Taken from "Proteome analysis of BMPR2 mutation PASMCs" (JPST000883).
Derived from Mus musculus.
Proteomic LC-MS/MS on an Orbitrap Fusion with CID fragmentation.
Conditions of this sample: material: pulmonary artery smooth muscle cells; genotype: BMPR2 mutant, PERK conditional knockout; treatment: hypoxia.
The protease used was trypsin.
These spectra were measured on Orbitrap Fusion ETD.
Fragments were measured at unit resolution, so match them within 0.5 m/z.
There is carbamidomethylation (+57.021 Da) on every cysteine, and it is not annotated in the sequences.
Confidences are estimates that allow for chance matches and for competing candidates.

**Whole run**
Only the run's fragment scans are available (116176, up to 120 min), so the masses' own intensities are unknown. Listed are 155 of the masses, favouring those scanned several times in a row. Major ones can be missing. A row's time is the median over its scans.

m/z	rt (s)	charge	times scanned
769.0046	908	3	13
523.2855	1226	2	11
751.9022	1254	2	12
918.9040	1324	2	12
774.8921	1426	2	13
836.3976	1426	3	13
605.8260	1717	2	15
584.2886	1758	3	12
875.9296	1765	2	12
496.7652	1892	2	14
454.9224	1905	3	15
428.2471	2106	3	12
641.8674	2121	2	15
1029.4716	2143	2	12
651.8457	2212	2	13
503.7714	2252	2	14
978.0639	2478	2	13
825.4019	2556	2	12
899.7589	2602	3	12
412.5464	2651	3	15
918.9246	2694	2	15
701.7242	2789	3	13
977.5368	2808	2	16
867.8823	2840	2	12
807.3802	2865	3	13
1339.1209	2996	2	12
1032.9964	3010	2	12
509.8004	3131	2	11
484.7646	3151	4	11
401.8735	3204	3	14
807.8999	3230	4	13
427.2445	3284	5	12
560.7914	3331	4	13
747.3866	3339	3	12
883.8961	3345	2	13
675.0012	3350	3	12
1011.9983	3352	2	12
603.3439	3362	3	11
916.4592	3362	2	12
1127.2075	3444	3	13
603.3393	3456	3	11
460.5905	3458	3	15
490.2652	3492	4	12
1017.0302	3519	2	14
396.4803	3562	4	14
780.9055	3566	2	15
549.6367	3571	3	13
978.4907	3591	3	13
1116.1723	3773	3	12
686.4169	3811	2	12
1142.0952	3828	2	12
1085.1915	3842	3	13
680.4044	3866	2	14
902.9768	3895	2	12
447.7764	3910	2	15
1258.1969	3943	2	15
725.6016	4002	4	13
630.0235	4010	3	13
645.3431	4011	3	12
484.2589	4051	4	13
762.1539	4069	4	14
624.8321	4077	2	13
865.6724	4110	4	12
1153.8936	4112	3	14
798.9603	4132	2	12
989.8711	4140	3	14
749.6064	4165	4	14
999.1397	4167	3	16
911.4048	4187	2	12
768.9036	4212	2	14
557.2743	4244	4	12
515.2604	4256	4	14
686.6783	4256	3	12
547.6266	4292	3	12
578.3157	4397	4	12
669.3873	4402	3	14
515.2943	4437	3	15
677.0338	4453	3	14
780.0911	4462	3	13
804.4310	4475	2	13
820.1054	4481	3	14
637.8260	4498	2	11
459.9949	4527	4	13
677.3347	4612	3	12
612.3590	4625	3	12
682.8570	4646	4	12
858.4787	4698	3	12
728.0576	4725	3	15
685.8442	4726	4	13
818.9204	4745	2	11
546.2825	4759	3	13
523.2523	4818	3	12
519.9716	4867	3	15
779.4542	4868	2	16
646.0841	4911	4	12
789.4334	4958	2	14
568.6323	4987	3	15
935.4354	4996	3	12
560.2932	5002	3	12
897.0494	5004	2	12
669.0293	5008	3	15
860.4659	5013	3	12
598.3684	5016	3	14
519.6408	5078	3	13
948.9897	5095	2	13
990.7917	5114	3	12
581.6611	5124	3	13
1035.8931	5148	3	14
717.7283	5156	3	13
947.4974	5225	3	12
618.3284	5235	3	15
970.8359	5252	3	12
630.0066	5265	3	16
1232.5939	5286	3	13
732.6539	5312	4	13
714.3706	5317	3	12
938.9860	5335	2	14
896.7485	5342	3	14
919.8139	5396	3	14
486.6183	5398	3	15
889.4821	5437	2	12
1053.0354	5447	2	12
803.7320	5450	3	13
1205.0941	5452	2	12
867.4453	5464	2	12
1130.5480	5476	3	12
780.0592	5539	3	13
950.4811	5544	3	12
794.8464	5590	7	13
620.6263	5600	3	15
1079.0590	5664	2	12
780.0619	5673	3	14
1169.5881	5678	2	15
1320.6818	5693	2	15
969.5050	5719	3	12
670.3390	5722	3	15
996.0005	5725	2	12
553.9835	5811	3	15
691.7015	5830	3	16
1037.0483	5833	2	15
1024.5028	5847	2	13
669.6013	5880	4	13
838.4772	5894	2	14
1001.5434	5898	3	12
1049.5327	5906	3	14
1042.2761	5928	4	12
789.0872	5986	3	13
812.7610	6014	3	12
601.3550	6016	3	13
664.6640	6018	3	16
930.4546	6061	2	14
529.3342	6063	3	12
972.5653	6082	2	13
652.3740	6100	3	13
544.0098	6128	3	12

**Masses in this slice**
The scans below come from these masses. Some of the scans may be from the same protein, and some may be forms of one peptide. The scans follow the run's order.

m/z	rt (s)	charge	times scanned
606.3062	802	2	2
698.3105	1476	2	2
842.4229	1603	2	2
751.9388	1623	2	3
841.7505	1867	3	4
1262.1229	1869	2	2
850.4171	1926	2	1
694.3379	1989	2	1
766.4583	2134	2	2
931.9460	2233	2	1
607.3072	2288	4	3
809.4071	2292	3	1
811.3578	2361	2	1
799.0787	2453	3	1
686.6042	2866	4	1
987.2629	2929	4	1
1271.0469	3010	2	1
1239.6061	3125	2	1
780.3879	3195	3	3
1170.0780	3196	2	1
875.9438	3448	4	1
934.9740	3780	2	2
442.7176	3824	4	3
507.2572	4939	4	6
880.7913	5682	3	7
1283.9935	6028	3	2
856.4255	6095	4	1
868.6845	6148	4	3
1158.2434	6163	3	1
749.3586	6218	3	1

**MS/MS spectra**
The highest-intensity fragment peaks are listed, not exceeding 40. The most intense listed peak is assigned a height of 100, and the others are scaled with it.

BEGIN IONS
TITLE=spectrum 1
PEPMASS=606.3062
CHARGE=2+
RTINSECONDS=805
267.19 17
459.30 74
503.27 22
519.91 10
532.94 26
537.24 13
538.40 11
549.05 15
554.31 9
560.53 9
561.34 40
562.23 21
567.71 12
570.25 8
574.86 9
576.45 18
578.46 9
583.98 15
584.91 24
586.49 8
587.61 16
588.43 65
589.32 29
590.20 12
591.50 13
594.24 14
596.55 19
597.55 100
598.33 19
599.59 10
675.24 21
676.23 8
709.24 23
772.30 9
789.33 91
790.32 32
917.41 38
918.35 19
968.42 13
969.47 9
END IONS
What it could be:
* FFKNGDTASPK [confident, 99%]
Assignments:
- 503.27: y(5)
- 675.24: y(7) +GD
- 789.33: y(8) +N
- 917.41: y(9) +K
- 459.30: y(9)^2+
- 532.94: y(10)^2+ +F
- 537.24: b(4)
- 594.24: b(5) +G
- 709.24: b(6) +D
- 968.42: b(9) +TAS
- 772.30: y(8)-17
- 267.19: a(2)
- 597.55: precursor-18^2+
- 676.23: y(7) isotope
- 790.32: y(8) isotope
- 918.35: y(9) isotope
- 969.47: b(9) isotope

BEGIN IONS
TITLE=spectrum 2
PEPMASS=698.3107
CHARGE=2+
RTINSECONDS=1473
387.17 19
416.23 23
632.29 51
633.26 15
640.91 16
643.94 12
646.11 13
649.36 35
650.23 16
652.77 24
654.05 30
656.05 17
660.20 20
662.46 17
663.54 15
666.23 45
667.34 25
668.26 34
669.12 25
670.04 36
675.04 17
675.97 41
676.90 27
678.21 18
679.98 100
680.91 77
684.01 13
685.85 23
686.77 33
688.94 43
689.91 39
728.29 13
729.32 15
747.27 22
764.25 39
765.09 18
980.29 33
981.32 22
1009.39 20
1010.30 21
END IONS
What it could be:
* RDDFDDTDQLR [tentative, 60%]
Assignments:
- 416.23: y(3) +QLR
- 632.29: y(5) +TD
- 747.27: y(6) +D
- 1009.39: y(8) +FD
- 387.17: b(3) +RDD
- 649.36: b(5) +FD
- 764.25: b(6) +D
- 980.29: b(8) +TD
- 729.32: y(6)-18
- 688.94: precursor-18^2+
- 633.26: y(5) isotope
- 650.23: b(5) isotope
- 765.09: b(6) isotope
- 981.32: b(8) isotope

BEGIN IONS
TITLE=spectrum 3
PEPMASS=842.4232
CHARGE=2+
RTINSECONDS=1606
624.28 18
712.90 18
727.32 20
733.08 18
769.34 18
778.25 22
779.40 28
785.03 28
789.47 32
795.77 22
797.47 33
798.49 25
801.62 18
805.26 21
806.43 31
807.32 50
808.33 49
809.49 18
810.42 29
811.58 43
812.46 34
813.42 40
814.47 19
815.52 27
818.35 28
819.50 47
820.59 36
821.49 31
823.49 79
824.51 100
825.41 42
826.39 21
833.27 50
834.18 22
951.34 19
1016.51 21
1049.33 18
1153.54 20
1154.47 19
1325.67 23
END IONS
What it could be:
* KMVGDTTGAQAFASTAK [confident, 99%]
Assignments:
- 624.28: y(6)
- 823.49: y(8) +QA
- 951.34: y(10) +GA
- 1153.54: y(12) +TT
- 1325.67: y(14) +GD
- 712.90: y(15)^2+ +V
- 769.34: b(16)^2+ or y(16)-18^2+
- 833.27: precursor-18^2+

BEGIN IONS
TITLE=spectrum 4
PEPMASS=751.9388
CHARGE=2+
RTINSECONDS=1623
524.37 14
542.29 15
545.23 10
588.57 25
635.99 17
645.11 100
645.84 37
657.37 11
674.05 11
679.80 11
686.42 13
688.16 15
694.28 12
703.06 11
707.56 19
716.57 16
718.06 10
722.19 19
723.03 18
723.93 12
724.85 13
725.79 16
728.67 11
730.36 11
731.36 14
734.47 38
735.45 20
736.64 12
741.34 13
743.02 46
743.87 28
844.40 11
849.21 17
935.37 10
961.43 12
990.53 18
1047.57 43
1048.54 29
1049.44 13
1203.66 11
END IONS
What it could be:
* VDLKGPHVDLKGPK [fairly confident, 90%]
Assignments:
- 542.29: y(5)
- 657.37: y(6) +D
- 990.53: y(9) +PHV
- 1047.57: y(10) +G
- 588.57: y(11)^2+ +K
- 645.11: y(12)^2+ +L
- 961.43: b(9)
- 730.36: b(7)-17
- 524.37: y(5)-18 or y(10)^2+
- 743.02: precursor-18^2+
- 1048.54: y(10) isotope

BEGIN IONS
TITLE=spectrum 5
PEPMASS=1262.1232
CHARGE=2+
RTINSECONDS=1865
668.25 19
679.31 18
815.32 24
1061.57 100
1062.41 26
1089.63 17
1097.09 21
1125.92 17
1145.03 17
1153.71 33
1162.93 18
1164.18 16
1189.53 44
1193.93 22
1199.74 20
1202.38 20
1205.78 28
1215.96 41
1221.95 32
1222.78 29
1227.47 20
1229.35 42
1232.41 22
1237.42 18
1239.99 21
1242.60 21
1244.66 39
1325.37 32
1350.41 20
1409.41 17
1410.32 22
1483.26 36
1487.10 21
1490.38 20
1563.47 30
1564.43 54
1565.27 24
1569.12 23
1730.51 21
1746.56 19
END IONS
What it could be:
* HHAAYVNNLNATEEKYHEALAK [confident, 99%]
Assignments:
- 668.25: y(6)
- 1730.51: y(15)
- 1089.63: y(19)^2+
- 679.31: b(6)
- 1564.43: b(14)
- 1061.57: b(18)^2+
- 1097.09: b(19)^2+ +A
- 1153.71: b(20)^2+ +L
- 1565.27: b(14) isotope

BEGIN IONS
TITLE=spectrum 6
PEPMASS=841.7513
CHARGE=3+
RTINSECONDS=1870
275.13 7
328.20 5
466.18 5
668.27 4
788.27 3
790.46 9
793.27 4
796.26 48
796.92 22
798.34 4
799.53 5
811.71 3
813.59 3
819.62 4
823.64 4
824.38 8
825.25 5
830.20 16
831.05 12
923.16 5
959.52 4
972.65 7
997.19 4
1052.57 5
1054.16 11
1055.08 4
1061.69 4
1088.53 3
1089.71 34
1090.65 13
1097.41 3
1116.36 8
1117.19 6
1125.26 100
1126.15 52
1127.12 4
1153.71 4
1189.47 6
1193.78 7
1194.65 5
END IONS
The same neutral mass as scan 5, in a different charge state and at about the same time. The peaks in common include scan 5's b(18)^2+, b(20)^2+, y(6) and y(19)^2+.
What it could be:
* HHAAYVNNLNATEEKYHEALAK [confident, 99%]
Assignments:
- 668.27: y(6)
- 959.52: y(8) +KY
- 1088.53: y(9) +E
- 923.16: y(16)^2+
- 972.65: y(17)^2+ +V
- 1054.16: y(18)^2+ +Y
- 1089.71: y(19)^2+ +A
- 1125.26: y(20)^2+ +A
- 1193.78: y(21)^2+ +H
- 796.26: y(21)^3+
- 275.13: b(2) +HH
- 997.19: b(17)^2+
- 1061.69: b(18)^2+ +E
- 1153.71: b(20)^2+ +AL
- 328.20: b(3)-18
- 1052.57: b(18)-18^2+
- 790.46: y(21)-18^3+ or y(21)-17^3+
- 1116.36: y(20)-18^2+ or b(10)-18

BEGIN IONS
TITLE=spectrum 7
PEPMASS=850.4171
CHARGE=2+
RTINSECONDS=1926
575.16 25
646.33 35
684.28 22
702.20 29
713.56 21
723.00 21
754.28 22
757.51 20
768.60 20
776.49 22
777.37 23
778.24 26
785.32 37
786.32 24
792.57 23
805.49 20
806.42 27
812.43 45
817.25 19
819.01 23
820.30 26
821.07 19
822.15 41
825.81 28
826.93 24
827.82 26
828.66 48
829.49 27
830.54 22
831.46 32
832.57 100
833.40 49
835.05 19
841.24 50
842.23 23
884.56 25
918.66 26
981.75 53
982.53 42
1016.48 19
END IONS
What it could be:
* WSSNDKQGLSYSSLK [fairly confident, 90%]
Assignments:
- 684.28: y(6)
- 982.53: y(9) +QGL
- 757.51: y(14)^2+
- 1016.48: b(9)
- 841.24: precursor-18^2+

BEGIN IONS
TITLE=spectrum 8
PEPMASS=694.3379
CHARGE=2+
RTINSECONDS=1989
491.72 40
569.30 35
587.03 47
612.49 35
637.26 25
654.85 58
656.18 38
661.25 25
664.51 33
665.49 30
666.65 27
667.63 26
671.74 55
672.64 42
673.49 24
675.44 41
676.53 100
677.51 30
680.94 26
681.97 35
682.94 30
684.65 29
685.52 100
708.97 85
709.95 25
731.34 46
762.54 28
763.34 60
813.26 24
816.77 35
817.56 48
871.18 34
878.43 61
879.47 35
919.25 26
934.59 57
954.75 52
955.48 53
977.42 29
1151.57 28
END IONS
What it could be:
* YSCVFGEKELR [confident, 99%]
Assignments:
- 731.34: y(6)
- 878.43: y(7) +F
- 977.42: y(8) +V
- 569.30: y(9)^2+ +C
- 685.52: precursor-18^2+
- 879.47: y(7) isotope

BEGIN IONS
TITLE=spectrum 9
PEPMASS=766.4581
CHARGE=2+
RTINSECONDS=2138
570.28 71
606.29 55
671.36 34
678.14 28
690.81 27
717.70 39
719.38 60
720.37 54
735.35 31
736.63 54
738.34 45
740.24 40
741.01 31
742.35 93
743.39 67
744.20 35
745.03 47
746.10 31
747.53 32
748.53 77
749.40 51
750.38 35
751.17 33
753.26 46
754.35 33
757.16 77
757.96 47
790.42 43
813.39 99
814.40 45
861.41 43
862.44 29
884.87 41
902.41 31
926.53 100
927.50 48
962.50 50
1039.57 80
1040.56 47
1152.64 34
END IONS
What it could be:
* GKGHLLLAATPGLAGR [confident, 99%]
Assignments:
- 570.28: y(6)
- 671.36: y(7) +T
- 742.35: y(8) +A
- 813.39: y(9) +A
- 926.53: y(10) +L
- 1039.57: y(11) +L
- 1152.64: y(12) +L
- 606.29: b(6)
- 719.38: b(7) +L
- 790.42: b(8) +A
- 861.41: b(9) +A
- 962.50: b(10) +T
- 757.16: precursor-18^2+
- 814.40: y(9) isotope
- 862.44: b(9) isotope
- 927.50: y(10) isotope
- 1040.56: y(11) isotope

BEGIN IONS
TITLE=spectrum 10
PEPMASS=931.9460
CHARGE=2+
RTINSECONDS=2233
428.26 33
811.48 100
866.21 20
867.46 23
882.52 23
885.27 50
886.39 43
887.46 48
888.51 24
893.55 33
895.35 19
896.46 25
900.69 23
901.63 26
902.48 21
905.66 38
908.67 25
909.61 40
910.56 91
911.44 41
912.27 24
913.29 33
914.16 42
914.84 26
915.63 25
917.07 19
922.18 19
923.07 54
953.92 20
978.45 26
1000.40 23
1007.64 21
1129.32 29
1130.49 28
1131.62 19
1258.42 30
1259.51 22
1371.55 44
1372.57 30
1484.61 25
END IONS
What it could be:
* IKHLLEEDGGSYWCR [confident, 99%]
Assignments:
- 885.27: y(7)
- 1000.40: y(8) +D
- 1129.32: y(9) +E
- 1258.42: y(10) +E
- 1371.55: y(11) +L
- 1484.61: y(12) +L
- 811.48: y(13)^2+ +H
- 978.45: b(8)
- 923.07: precursor-18^2+
- 1259.51: y(10) isotope
- 1372.57: y(11) isotope

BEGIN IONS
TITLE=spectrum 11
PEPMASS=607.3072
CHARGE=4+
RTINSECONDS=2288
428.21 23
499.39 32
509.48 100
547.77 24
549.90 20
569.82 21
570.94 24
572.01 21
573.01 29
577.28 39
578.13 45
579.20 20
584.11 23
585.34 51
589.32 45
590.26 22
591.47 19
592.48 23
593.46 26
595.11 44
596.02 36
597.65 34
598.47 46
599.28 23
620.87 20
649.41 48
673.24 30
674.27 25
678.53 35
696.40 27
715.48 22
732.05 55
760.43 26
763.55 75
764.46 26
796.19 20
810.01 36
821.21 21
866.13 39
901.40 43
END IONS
What it could be:
* HYCVILDPMGPDGKNQLGQKR [fairly confident, 90%]
Assignments:
- 620.87: y(11)^2+
- 649.41: y(12)^2+ +G
- 763.55: y(14)^2+ +PM
- 509.48: y(14)^3+
- 821.21: y(15)^2+ +D
- 547.77: y(15)^3+
- 673.24: b(5)
- 901.40: b(7) +LD

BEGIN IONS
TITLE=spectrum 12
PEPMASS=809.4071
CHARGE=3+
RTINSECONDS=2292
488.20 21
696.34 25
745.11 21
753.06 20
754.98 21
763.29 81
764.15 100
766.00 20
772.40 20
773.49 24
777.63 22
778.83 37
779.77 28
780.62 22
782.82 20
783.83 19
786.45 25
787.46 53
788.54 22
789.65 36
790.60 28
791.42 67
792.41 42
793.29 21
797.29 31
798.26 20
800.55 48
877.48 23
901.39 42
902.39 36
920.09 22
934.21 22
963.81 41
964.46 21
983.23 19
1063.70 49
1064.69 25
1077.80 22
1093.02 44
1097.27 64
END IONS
What it could be:
* HYCVILDPMGPDGKNQLGQKR [fairly confident, 90%]
Assignments:
- 488.20: y(4)
- 763.29: y(14)^2+
- 877.48: y(16)^2+ +LD
- 934.21: y(17)^2+ +I
- 1063.70: y(19)^2+ +CV
- 786.45: b(6)
- 901.39: b(7) +D

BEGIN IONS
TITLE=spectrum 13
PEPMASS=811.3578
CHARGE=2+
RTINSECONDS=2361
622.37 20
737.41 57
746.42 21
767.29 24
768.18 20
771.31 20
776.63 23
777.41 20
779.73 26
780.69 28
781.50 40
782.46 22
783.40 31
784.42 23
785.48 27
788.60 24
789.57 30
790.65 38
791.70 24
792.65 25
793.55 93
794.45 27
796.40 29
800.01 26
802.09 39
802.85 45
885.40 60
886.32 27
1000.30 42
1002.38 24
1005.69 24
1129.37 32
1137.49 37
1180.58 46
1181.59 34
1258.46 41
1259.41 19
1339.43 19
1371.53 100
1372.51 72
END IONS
Against scan 10, this peptide measures about 241.18 Da lighter. Shared peaks include scan 10's y(7), y(8), y(9), y(10) and y(11). Shifted by that mass: scan 10's b(8) to 737.41 (b(6) here).
What it could be:
* HLLEEDGGSYWCR [confident, 99%]
Assignments:
- 771.31: y(5)
- 885.40: y(7) +GG
- 1000.30: y(8) +D
- 1129.37: y(9) +E
- 1258.46: y(10) +E
- 1371.53: y(11) +L
- 622.37: b(5)
- 737.41: b(6) +D
- 802.09: precursor-18^2+
- 886.32: y(7) isotope
- 1259.41: y(10) isotope
- 1372.51: y(11) isotope

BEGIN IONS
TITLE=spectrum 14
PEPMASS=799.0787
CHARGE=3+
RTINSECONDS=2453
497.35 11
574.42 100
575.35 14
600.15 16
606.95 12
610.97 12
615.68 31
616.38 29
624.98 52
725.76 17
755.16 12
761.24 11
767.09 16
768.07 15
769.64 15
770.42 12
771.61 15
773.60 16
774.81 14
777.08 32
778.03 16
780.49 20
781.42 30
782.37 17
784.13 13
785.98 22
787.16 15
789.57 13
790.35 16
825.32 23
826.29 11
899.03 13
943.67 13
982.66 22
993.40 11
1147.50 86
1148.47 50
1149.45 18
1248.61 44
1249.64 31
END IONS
What it could be:
* LSRPSYGSISSLPGPAPQPAPCR [fairly confident, 90%]
Assignments:
- 600.15: y(5)
- 825.32: y(7) +PQ
- 993.40: y(9) +PA
- 497.35: y(9)^2+
- 1147.50: y(11) +PG
- 574.42: y(11)^2+
- 761.24: b(7)
- 1248.61: b(12)
- 624.98: b(12)^2+
- 785.98: b(16)^2+
- 982.66: b(20)^2+
- 615.68: b(12)-18^2+
- 777.08: b(16)-18^2+
- 826.29: y(7) isotope
- 1148.47: y(11) isotope
- 1249.64: b(12) isotope

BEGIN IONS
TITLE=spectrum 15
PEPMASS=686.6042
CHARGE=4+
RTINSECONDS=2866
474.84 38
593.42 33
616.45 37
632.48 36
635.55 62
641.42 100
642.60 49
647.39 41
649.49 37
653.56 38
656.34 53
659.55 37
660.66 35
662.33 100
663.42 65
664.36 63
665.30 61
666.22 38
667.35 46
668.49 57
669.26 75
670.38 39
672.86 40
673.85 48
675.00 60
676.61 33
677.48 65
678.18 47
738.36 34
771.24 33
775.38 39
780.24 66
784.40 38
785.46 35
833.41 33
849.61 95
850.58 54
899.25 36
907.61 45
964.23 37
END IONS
What it could be:
* YVDRIHYVGQNEPELLVAHAYTR [fairly confident, 90%]
Assignments:
- 635.55: y(11)^2+
- 849.61: y(15)^2+
- 899.25: y(16)^2+ +V
- 784.40: b(6)
- 907.61: b(15)^2+
- 964.23: b(16)^2+ +L
- 647.39: y(5) or b(5)

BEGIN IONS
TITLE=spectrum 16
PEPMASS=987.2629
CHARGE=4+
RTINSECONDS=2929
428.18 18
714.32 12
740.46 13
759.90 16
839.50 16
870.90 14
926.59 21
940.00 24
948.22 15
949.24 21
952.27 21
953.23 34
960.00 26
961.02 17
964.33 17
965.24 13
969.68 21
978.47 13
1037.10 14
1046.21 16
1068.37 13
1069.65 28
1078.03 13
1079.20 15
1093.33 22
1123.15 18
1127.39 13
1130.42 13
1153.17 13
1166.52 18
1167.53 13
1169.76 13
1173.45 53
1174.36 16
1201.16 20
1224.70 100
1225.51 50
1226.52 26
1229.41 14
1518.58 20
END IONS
What it could be:
* HHAAYVNNLNATEEKYHEALAKGDVTTQVALQPALK via the M+1 peak [fairly confident, 85%]
Assignments:
- 428.18: y(4)
- 740.46: y(7) +ALQ
- 839.50: y(8) +V
- 1169.76: y(11) +TTQ
- 1127.39: y(21)^2+
- 1224.70: y(34)^3+
- 960.00: b(26)^3+
- 1173.45: b(32)^3+
- 1229.41: b(34)^3+ +PA

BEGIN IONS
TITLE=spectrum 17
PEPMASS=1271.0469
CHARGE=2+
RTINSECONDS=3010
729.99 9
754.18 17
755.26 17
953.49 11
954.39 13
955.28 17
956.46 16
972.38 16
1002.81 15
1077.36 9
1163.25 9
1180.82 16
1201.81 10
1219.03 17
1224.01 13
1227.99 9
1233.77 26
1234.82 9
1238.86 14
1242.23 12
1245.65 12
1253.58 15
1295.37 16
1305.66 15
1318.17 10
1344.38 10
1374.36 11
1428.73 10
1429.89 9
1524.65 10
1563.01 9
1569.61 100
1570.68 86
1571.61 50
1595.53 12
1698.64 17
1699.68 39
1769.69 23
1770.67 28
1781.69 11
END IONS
What it could be:
* EGENTQIAEPEACDQMYESLAR [tentative, 60%]
Assignments:
- 1569.61: y(13)
- 1698.64: y(14) +E
- 1769.69: y(15) +A
- 972.38: b(9)
- 754.18: b(7)-18
- 954.39: b(9)-18
- 955.28: b(9)-17
- 1570.68: y(13) isotope
- 1770.67: y(15) isotope

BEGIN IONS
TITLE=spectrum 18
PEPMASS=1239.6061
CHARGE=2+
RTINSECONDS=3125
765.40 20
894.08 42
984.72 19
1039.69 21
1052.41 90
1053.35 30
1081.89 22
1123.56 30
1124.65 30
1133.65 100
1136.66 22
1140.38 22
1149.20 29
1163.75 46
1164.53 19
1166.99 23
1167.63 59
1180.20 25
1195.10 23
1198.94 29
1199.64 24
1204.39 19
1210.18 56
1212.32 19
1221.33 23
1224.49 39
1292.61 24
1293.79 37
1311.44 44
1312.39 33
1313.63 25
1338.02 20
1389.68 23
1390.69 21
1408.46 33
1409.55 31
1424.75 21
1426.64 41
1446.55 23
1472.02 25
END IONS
What it could be:
* VIPATDLSEQISTAGTEASGTGNMK [fairly confident, 90%]
Assignments:
- 765.40: y(8)
- 894.08: y(9) +E
- 1052.41: y(11) +GT
- 1123.56: y(12) +A
- 1224.49: y(13) +T
- 1311.44: y(14) +S
- 1424.75: y(15) +I
- 1133.65: y(23)^2+
- 1167.63: b(11)
- 1426.64: b(14) +STA
- 1053.35: y(11) isotope
- 1312.39: y(14) isotope

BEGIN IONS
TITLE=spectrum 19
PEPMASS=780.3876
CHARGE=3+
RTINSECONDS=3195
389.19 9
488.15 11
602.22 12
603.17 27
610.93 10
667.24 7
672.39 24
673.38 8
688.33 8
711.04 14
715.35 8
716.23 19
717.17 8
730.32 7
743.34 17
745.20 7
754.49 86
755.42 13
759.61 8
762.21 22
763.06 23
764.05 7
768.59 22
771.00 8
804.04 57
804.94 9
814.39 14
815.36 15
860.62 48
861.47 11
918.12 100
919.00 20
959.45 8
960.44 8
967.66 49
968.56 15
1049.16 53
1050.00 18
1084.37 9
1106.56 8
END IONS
What it could be:
* QNYVDLVSSLSSSSEAPSQGKR [confident, 99%]
Assignments:
- 488.15: y(4)
- 672.39: y(6) +PS
- 743.34: y(7) +A
- 959.45: y(9) +SE
- 610.93: y(12)^2+ +SSS
- 667.24: y(13)^2+ +L
- 711.04: y(14)^2+ +S
- 754.49: y(15)^2+ +S
- 804.04: y(16)^2+ +V
- 860.62: y(17)^2+ +L
- 918.12: y(18)^2+ +D
- 967.66: y(19)^2+ +V
- 1049.16: y(20)^2+ +Y
- 745.20: y(15)-18^2+
- 603.17: b(5)-17
- 715.35: b(6)-18
- 716.23: b(6)-17
- 814.39: b(7)-18
- 815.36: b(7)-17
- 673.38: y(6) isotope
- 717.17: b(6)-17 isotope

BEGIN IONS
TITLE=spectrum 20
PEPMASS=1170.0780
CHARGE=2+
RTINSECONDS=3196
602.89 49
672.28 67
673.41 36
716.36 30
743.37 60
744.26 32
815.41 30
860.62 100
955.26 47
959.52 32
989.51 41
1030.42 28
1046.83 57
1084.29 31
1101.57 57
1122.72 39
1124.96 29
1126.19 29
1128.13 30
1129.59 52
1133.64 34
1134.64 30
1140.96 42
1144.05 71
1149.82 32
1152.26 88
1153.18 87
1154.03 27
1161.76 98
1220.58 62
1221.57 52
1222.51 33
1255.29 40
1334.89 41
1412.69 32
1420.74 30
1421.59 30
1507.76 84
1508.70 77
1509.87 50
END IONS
The same neutral mass as scan 19, in a different charge state and at about the same time. The peaks in common include that scan's y(6), y(7), y(9) and y(17)^2+.
What it could be:
* QNYVDLVSSLSSSSEAPSQGKR [fairly confident, 90%]
Assignments:
- 672.28: y(6)
- 743.37: y(7) +A
- 959.52: y(9) +SE
- 1133.64: y(11) +SS
- 1220.58: y(12) +S
- 1420.74: y(14) +SL
- 1507.76: y(15) +S
- 860.62: y(17)^2+ +LV
- 716.36: b(6)-17
- 815.41: b(7)-17
- 989.51: b(9)-17
- 1101.57: b(10)-18
- 673.41: y(6) isotope
- 744.26: y(7) isotope
- 1134.64: y(11) isotope
- 1221.57: y(12) isotope
- 1421.59: y(14) isotope
- 1508.70: y(15) isotope

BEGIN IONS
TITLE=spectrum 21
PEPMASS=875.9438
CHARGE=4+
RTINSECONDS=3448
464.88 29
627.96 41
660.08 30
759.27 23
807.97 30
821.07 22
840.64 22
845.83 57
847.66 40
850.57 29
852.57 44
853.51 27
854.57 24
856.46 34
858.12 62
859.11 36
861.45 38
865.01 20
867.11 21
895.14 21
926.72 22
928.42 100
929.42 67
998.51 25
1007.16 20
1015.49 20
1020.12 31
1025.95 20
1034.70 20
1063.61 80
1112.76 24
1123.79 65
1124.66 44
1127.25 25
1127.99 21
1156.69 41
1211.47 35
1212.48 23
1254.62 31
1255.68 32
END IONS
What it could be:
* AVITVKDINDNAPVFNPSTYQGQVPENEVNAR via the M+1 peak [tentative, 60%]
Assignments:
- 928.42: y(8)
- 464.88: y(8)^2+
- 895.14: y(16)^2+
- 1025.95: y(18)^2+ +FN
- 1123.79: y(20)^2+ +PV
- 840.64: b(8)
- 1254.62: b(12)
- 627.96: b(12)^2+
- 856.46: b(16)^2+
- 929.42: y(8) isotope

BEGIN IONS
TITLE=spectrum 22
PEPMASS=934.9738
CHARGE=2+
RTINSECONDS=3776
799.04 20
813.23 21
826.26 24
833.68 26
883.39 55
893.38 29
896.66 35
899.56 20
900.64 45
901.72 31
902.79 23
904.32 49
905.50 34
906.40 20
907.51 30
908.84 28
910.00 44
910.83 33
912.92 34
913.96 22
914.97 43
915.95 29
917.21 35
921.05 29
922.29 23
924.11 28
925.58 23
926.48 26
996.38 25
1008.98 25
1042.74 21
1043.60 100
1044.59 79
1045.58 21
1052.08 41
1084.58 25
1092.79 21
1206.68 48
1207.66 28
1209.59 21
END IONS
What it could be:
* LCQTCYPLFQQVAIK [tentative, 60%]
Assignments:
- 833.68: y(7)
- 1043.60: y(9) +PL
- 1206.68: y(10) +Y
- 826.26: b(6)
- 1044.59: y(9) isotope
- 1207.66: y(10) isotope

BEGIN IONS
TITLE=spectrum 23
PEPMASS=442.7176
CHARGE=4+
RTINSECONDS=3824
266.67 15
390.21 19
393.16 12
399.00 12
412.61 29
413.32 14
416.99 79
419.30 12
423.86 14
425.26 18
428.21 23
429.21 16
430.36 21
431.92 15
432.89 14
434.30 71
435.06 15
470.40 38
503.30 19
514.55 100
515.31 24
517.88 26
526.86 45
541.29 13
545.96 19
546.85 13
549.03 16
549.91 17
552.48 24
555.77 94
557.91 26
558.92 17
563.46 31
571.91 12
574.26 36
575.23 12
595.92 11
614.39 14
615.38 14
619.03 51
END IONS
What it could be:
* VGQDASSAGSARNHGPTR [fairly confident, 90%]
Assignments:
- 430.36: y(4)
- 526.86: y(10)^2+

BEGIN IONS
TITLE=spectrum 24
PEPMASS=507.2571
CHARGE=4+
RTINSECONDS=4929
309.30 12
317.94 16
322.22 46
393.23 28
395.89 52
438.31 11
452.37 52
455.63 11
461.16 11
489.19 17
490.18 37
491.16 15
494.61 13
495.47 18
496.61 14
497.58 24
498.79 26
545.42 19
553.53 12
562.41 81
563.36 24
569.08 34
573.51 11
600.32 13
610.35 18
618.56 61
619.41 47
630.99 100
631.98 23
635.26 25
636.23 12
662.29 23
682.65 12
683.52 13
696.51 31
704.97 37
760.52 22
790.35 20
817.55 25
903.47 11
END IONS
What it could be:
* IKADYAQLLEDMQNAFR [confident, 99%]
Assignments:
- 322.22: y(2) +FR
- 393.23: y(3) +A
- 635.26: y(5) +QN
- 562.41: y(9)^2+
- 618.56: y(10)^2+ +L
- 682.65: y(11)^2+ +Q
- 662.29: b(6)
- 790.35: b(7) +Q
- 395.89: b(7)^2+
- 903.47: b(8) +L
- 452.37: b(8)^2+
- 573.51: b(10)^2+ +LE
- 630.99: b(11)^2+ +D
- 696.51: b(12)^2+ +M
- 760.52: b(13)^2+ +Q
- 817.55: b(14)^2+ +N
- 489.19: y(4)-18
- 490.18: y(4)-17
- 491.16: y(4)-17 isotope
- 636.23: y(5) isotope

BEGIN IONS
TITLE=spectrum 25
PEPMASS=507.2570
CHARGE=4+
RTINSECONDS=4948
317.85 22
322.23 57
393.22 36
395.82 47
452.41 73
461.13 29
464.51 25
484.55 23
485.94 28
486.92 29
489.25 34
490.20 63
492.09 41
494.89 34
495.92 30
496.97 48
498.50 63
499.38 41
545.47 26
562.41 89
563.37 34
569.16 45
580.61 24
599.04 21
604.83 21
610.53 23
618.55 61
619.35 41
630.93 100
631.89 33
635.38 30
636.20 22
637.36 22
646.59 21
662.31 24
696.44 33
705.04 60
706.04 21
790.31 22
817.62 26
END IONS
Same precursor as scan 24 and at about the same time. The peaks in common include that scan's b(8)^2+, b(11)^2+, b(12)^2+, b(14)^2+, y(2), y(3), y(5) and y(9)^2+.
What it could be:
* IKADYAQLLEDMQNAFR [fairly confident, 90%]
Assignments:
- 322.23: y(2) +FR
- 393.22: y(3) +A
- 635.38: y(5) +QN
- 562.41: y(9)^2+
- 662.31: b(6)
- 790.31: b(7) +Q
- 395.82: b(7)^2+
- 452.41: b(8)^2+ +L
- 630.93: b(11)^2+ +LED
- 696.44: b(12)^2+ +M
- 817.62: b(14)^2+ +QN
- 489.25: y(4)-18

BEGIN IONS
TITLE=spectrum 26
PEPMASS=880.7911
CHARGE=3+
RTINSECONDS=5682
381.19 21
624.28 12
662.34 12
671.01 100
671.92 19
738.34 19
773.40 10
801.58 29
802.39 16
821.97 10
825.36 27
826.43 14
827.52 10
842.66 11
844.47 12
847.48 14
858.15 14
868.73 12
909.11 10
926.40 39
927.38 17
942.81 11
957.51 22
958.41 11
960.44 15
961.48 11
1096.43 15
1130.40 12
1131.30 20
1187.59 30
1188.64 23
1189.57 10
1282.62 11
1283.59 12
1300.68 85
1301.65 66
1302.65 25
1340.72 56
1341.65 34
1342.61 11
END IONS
What it could be:
* QFLLAAEAIDDIPFGITSNSGVFSK [fairly confident, 90%]
Assignments:
- 381.19: y(3) +FSK
- 624.28: y(6) +SGV
- 738.34: y(7) +N
- 825.36: y(8) +S
- 926.40: y(9) +T
- 1096.43: y(11) +GI
- 1340.72: y(13) +PF
- 671.01: y(13)^2+
- 842.66: y(16)^2+ +DDI
- 773.40: b(7)
- 844.47: b(8) +A
- 957.51: b(9) +I
- 1187.59: b(11) +DD
- 1300.68: b(12) +I
- 801.58: b(15)^2+ +PFG
- 858.15: b(16)^2+ +I
- 1130.40: b(22)^2+
- 1282.62: b(12)-18
- 1283.59: b(12)-17
- 927.38: y(9) isotope
- 958.41: b(9) isotope
- 1188.64: b(11) isotope
- 1301.65: b(12) isotope
- 1341.65: y(13) isotope

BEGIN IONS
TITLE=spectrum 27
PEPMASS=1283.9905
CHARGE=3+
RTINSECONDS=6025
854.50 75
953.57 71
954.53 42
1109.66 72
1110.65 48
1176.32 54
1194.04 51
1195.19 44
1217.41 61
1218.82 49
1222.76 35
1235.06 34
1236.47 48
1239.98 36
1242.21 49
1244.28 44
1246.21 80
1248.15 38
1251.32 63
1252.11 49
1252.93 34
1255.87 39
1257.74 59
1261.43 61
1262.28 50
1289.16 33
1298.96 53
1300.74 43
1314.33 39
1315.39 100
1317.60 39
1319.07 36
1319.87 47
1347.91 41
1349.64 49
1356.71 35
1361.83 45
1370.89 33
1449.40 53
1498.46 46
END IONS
What it could be:
* TGEEWLVTVQ[Deamidated]DTEAHVPDVYEEVLGVVPITTLGPR [doubtful, 30%]
* TGEEWLVTVQDTEAHVPDVYEEVLGVVPITTLGPR via the M+1 peak [doubtful, 5%]
Assignments, taking the likeliest candidate:
- 854.50: y(8)
- 953.57: y(9) +V
- 1109.66: y(11) +GV
- 1222.76: y(12) +L
- 1449.40: b(26)^2+
- 954.53: y(9) isotope
- 1110.65: y(11) isotope

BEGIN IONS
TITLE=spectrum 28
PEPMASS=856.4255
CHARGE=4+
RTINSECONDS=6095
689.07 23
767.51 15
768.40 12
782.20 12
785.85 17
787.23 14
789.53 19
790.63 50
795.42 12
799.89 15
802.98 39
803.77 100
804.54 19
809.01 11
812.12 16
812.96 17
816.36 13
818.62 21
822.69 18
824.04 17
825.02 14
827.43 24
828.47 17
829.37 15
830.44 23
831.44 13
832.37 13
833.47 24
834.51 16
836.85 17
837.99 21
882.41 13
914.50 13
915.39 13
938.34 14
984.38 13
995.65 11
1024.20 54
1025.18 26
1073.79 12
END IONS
What it could be:
* APNDFNLQDFNVGDYIQAVLDRNLAENISR via the M+1 peak [tentative, 55%]
Assignments:
- 938.34: y(16)^2+
- 995.65: y(17)^2+ +D
- 1024.20: y(18)^2+ +G
- 1073.79: y(19)^2+ +V
- 882.41: b(8)-18

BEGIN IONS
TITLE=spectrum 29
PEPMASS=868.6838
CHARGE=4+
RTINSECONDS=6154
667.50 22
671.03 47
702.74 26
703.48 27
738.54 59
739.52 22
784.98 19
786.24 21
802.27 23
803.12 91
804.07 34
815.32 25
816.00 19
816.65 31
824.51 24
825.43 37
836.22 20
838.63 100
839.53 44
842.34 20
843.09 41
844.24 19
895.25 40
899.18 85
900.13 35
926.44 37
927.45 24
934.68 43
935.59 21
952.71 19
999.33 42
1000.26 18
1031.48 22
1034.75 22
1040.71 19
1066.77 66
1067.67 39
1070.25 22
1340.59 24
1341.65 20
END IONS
Relative to scan 26, this peptide measures about 831.35 Da heavier. Shared peaks include scan 26's y(8), y(9), y(13), y(13)^2+ and y(16)^2+.
What it could be:
* DVESDSAKQFLLAAEAIDDIPFGITSNSGVFSK [fairly confident, 90%]
Assignments:
- 825.43: y(8)
- 926.44: y(9) +T
- 1340.59: y(13)
- 671.03: y(13)^2+
- 784.98: y(15)^2+ +DI
- 842.34: y(16)^2+ +D
- 899.18: y(17)^2+ +I
- 934.68: y(18)^2+ +A
- 999.33: y(19)^2+ +E
- 1034.75: y(20)^2+ +A
- 1070.25: y(21)^2+ +A
- 667.50: b(12)^2+
- 702.74: b(13)^2+ +A
- 803.12: b(15)^2+ +AE
- 838.63: b(16)^2+ +A
- 895.25: b(17)^2+ +I
- 952.71: b(18)^2+ +D
- 1066.77: b(20)^2+ +DI
- 815.32: b(8)-17
- 738.54: y(7) or b(14)^2+
- 927.45: y(9) isotope
- 1341.65: y(13) isotope

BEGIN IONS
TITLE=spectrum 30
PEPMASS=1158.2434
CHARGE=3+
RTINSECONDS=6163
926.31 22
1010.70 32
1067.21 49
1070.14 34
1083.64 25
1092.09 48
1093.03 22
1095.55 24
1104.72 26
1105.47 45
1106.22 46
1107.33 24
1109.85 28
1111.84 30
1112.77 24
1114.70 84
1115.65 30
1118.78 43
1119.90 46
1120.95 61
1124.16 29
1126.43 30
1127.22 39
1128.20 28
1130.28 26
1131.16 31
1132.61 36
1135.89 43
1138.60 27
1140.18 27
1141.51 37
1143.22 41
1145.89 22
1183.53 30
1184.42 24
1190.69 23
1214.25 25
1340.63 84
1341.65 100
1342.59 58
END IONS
What it could be:
* DVESDSAKQFLLAAEAIDDIPFGITSNSGVFSK via the M+1 peak [doubtful, 30%]
Assignments:
- 926.31: y(9)
- 1340.63: y(13)
- 1070.14: y(21)^2+
- 1126.43: y(22)^2+ +L
- 1183.53: y(23)^2+ +L
- 1119.90: y(32)^3+

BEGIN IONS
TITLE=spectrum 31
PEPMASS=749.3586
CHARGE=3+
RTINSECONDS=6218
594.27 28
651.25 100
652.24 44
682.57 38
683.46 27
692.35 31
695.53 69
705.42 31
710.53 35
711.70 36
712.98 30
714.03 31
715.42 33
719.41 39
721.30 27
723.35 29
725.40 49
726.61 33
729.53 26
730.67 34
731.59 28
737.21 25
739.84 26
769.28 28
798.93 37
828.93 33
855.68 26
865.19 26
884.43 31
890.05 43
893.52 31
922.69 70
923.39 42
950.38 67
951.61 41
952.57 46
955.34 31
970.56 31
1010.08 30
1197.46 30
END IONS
What it could be:
* DLDPNDVWEIVGELGDGAFGK [fairly confident, 90%]
Assignments:
- 594.27: y(6)
- 651.25: y(7) +G
- 893.52: y(9) +EL
- 950.38: y(10) +G
- 739.84: y(14)^2+
- 769.28: b(7)
- 955.34: b(8) +W
- 1197.46: b(10) +EI
- 884.43: b(16)^2+
- 652.24: y(7) isotope

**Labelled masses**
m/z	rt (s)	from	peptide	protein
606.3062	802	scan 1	FFKNGDTASPK	P4hb
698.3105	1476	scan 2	RDDFDDTDQLR (uncertain)	Ndfip1, if the peptide is right
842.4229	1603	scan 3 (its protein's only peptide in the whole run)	KMVGDTTGAQAFASTAK	Ifitm1 (rests on one peptide)
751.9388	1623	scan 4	VDLKGPHVDLKGPK	Ahnak2
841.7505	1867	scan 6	HHAAYVNNLNATEEKYHEALAK	Sod2
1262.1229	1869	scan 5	HHAAYVNNLNATEEKYHEALAK	Sod2
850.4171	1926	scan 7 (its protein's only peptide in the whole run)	WSSNDKQGLSYSSLK	Il1rap (rests on one peptide)
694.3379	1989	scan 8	YSCVFGEKELR	Emb
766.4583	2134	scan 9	GKGHLLLAATPGLAGR	Tapbp
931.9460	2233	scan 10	IKHLLEEDGGSYWCR	Emb
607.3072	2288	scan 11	HYCVILDPMGPDGKNQLGQKR	Mvp
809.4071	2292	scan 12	HYCVILDPMGPDGKNQLGQKR	Mvp
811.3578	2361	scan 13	HLLEEDGGSYWCR	Emb
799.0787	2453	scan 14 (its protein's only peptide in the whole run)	LSRPSYGSISSLPGPAPQPAPCR	Slc11a1 (rests on one peptide)
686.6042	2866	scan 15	YVDRIHYVGQNEPELLVAHAYTR	Hmox2
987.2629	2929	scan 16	HHAAYVNNLNATEEKYHEALAKGDVTTQVALQPALK via the M+1 peak	Sod2
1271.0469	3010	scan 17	EGENTQIAEPEACDQMYESLAR (uncertain)	Uqcc2, if the peptide is right
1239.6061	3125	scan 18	VIPATDLSEQISTAGTEASGTGNMK	Pygl
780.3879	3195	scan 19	QNYVDLVSSLSSSSEAPSQGKR	Eci2
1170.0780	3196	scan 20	QNYVDLVSSLSSSSEAPSQGKR	Eci2
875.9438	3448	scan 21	AVITVKDINDNAPVFNPSTYQGQVPENEVNAR via the M+1 peak (uncertain)	Cdh1, if the peptide is right
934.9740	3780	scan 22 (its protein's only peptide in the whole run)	LCQTCYPLFQQVAIK (uncertain)	Ostm1, if the peptide is right (rests on one peptide)
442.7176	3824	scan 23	VGQDASSAGSARNHGPTR	Efnb2
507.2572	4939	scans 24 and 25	IKADYAQLLEDMQNAFR	Atp6v1a
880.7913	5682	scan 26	QFLLAAEAIDDIPFGITSNSGVFSK	P4hb
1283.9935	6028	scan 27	TGEEWLVTVQ[Deamidated]DTEAHVPDVYEEVLGVVPITTLGPR (only a guess)	Mvp, if the peptide is right
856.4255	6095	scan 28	APNDFNLQDFNVGDYIQAVLDRNLAENISR via the M+1 peak (uncertain)	Pygl, if the peptide is right
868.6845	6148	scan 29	DVESDSAKQFLLAAEAIDDIPFGITSNSGVFSK	P4hb
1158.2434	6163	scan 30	DVESDSAKQFLLAAEAIDDIPFGITSNSGVFSK via the M+1 peak (only a guess)	P4hb, if the peptide is right
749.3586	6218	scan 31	DLDPNDVWEIVGELGDGAFGK	Stk10

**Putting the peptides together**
- Scans 1, 26 and 29: 3 peptides of Protein disulfide-isomerase (P4hb, P09103). These scans cover residues 106-116 and 165-197 of its 509 residues. Scan 30 may belong here too.
- Scans 5, 6 and 16: 2 peptides of Superoxide dismutase [Mn], mitochondrial (Sod2, P09671). These scans cover residues 54-89 of its 222 residues.
- Scans 8, 10 and 13: 3 peptides of Embigin (Emb, P21995). These scans cover residues 143-153 and 227-241 of its 330 residues.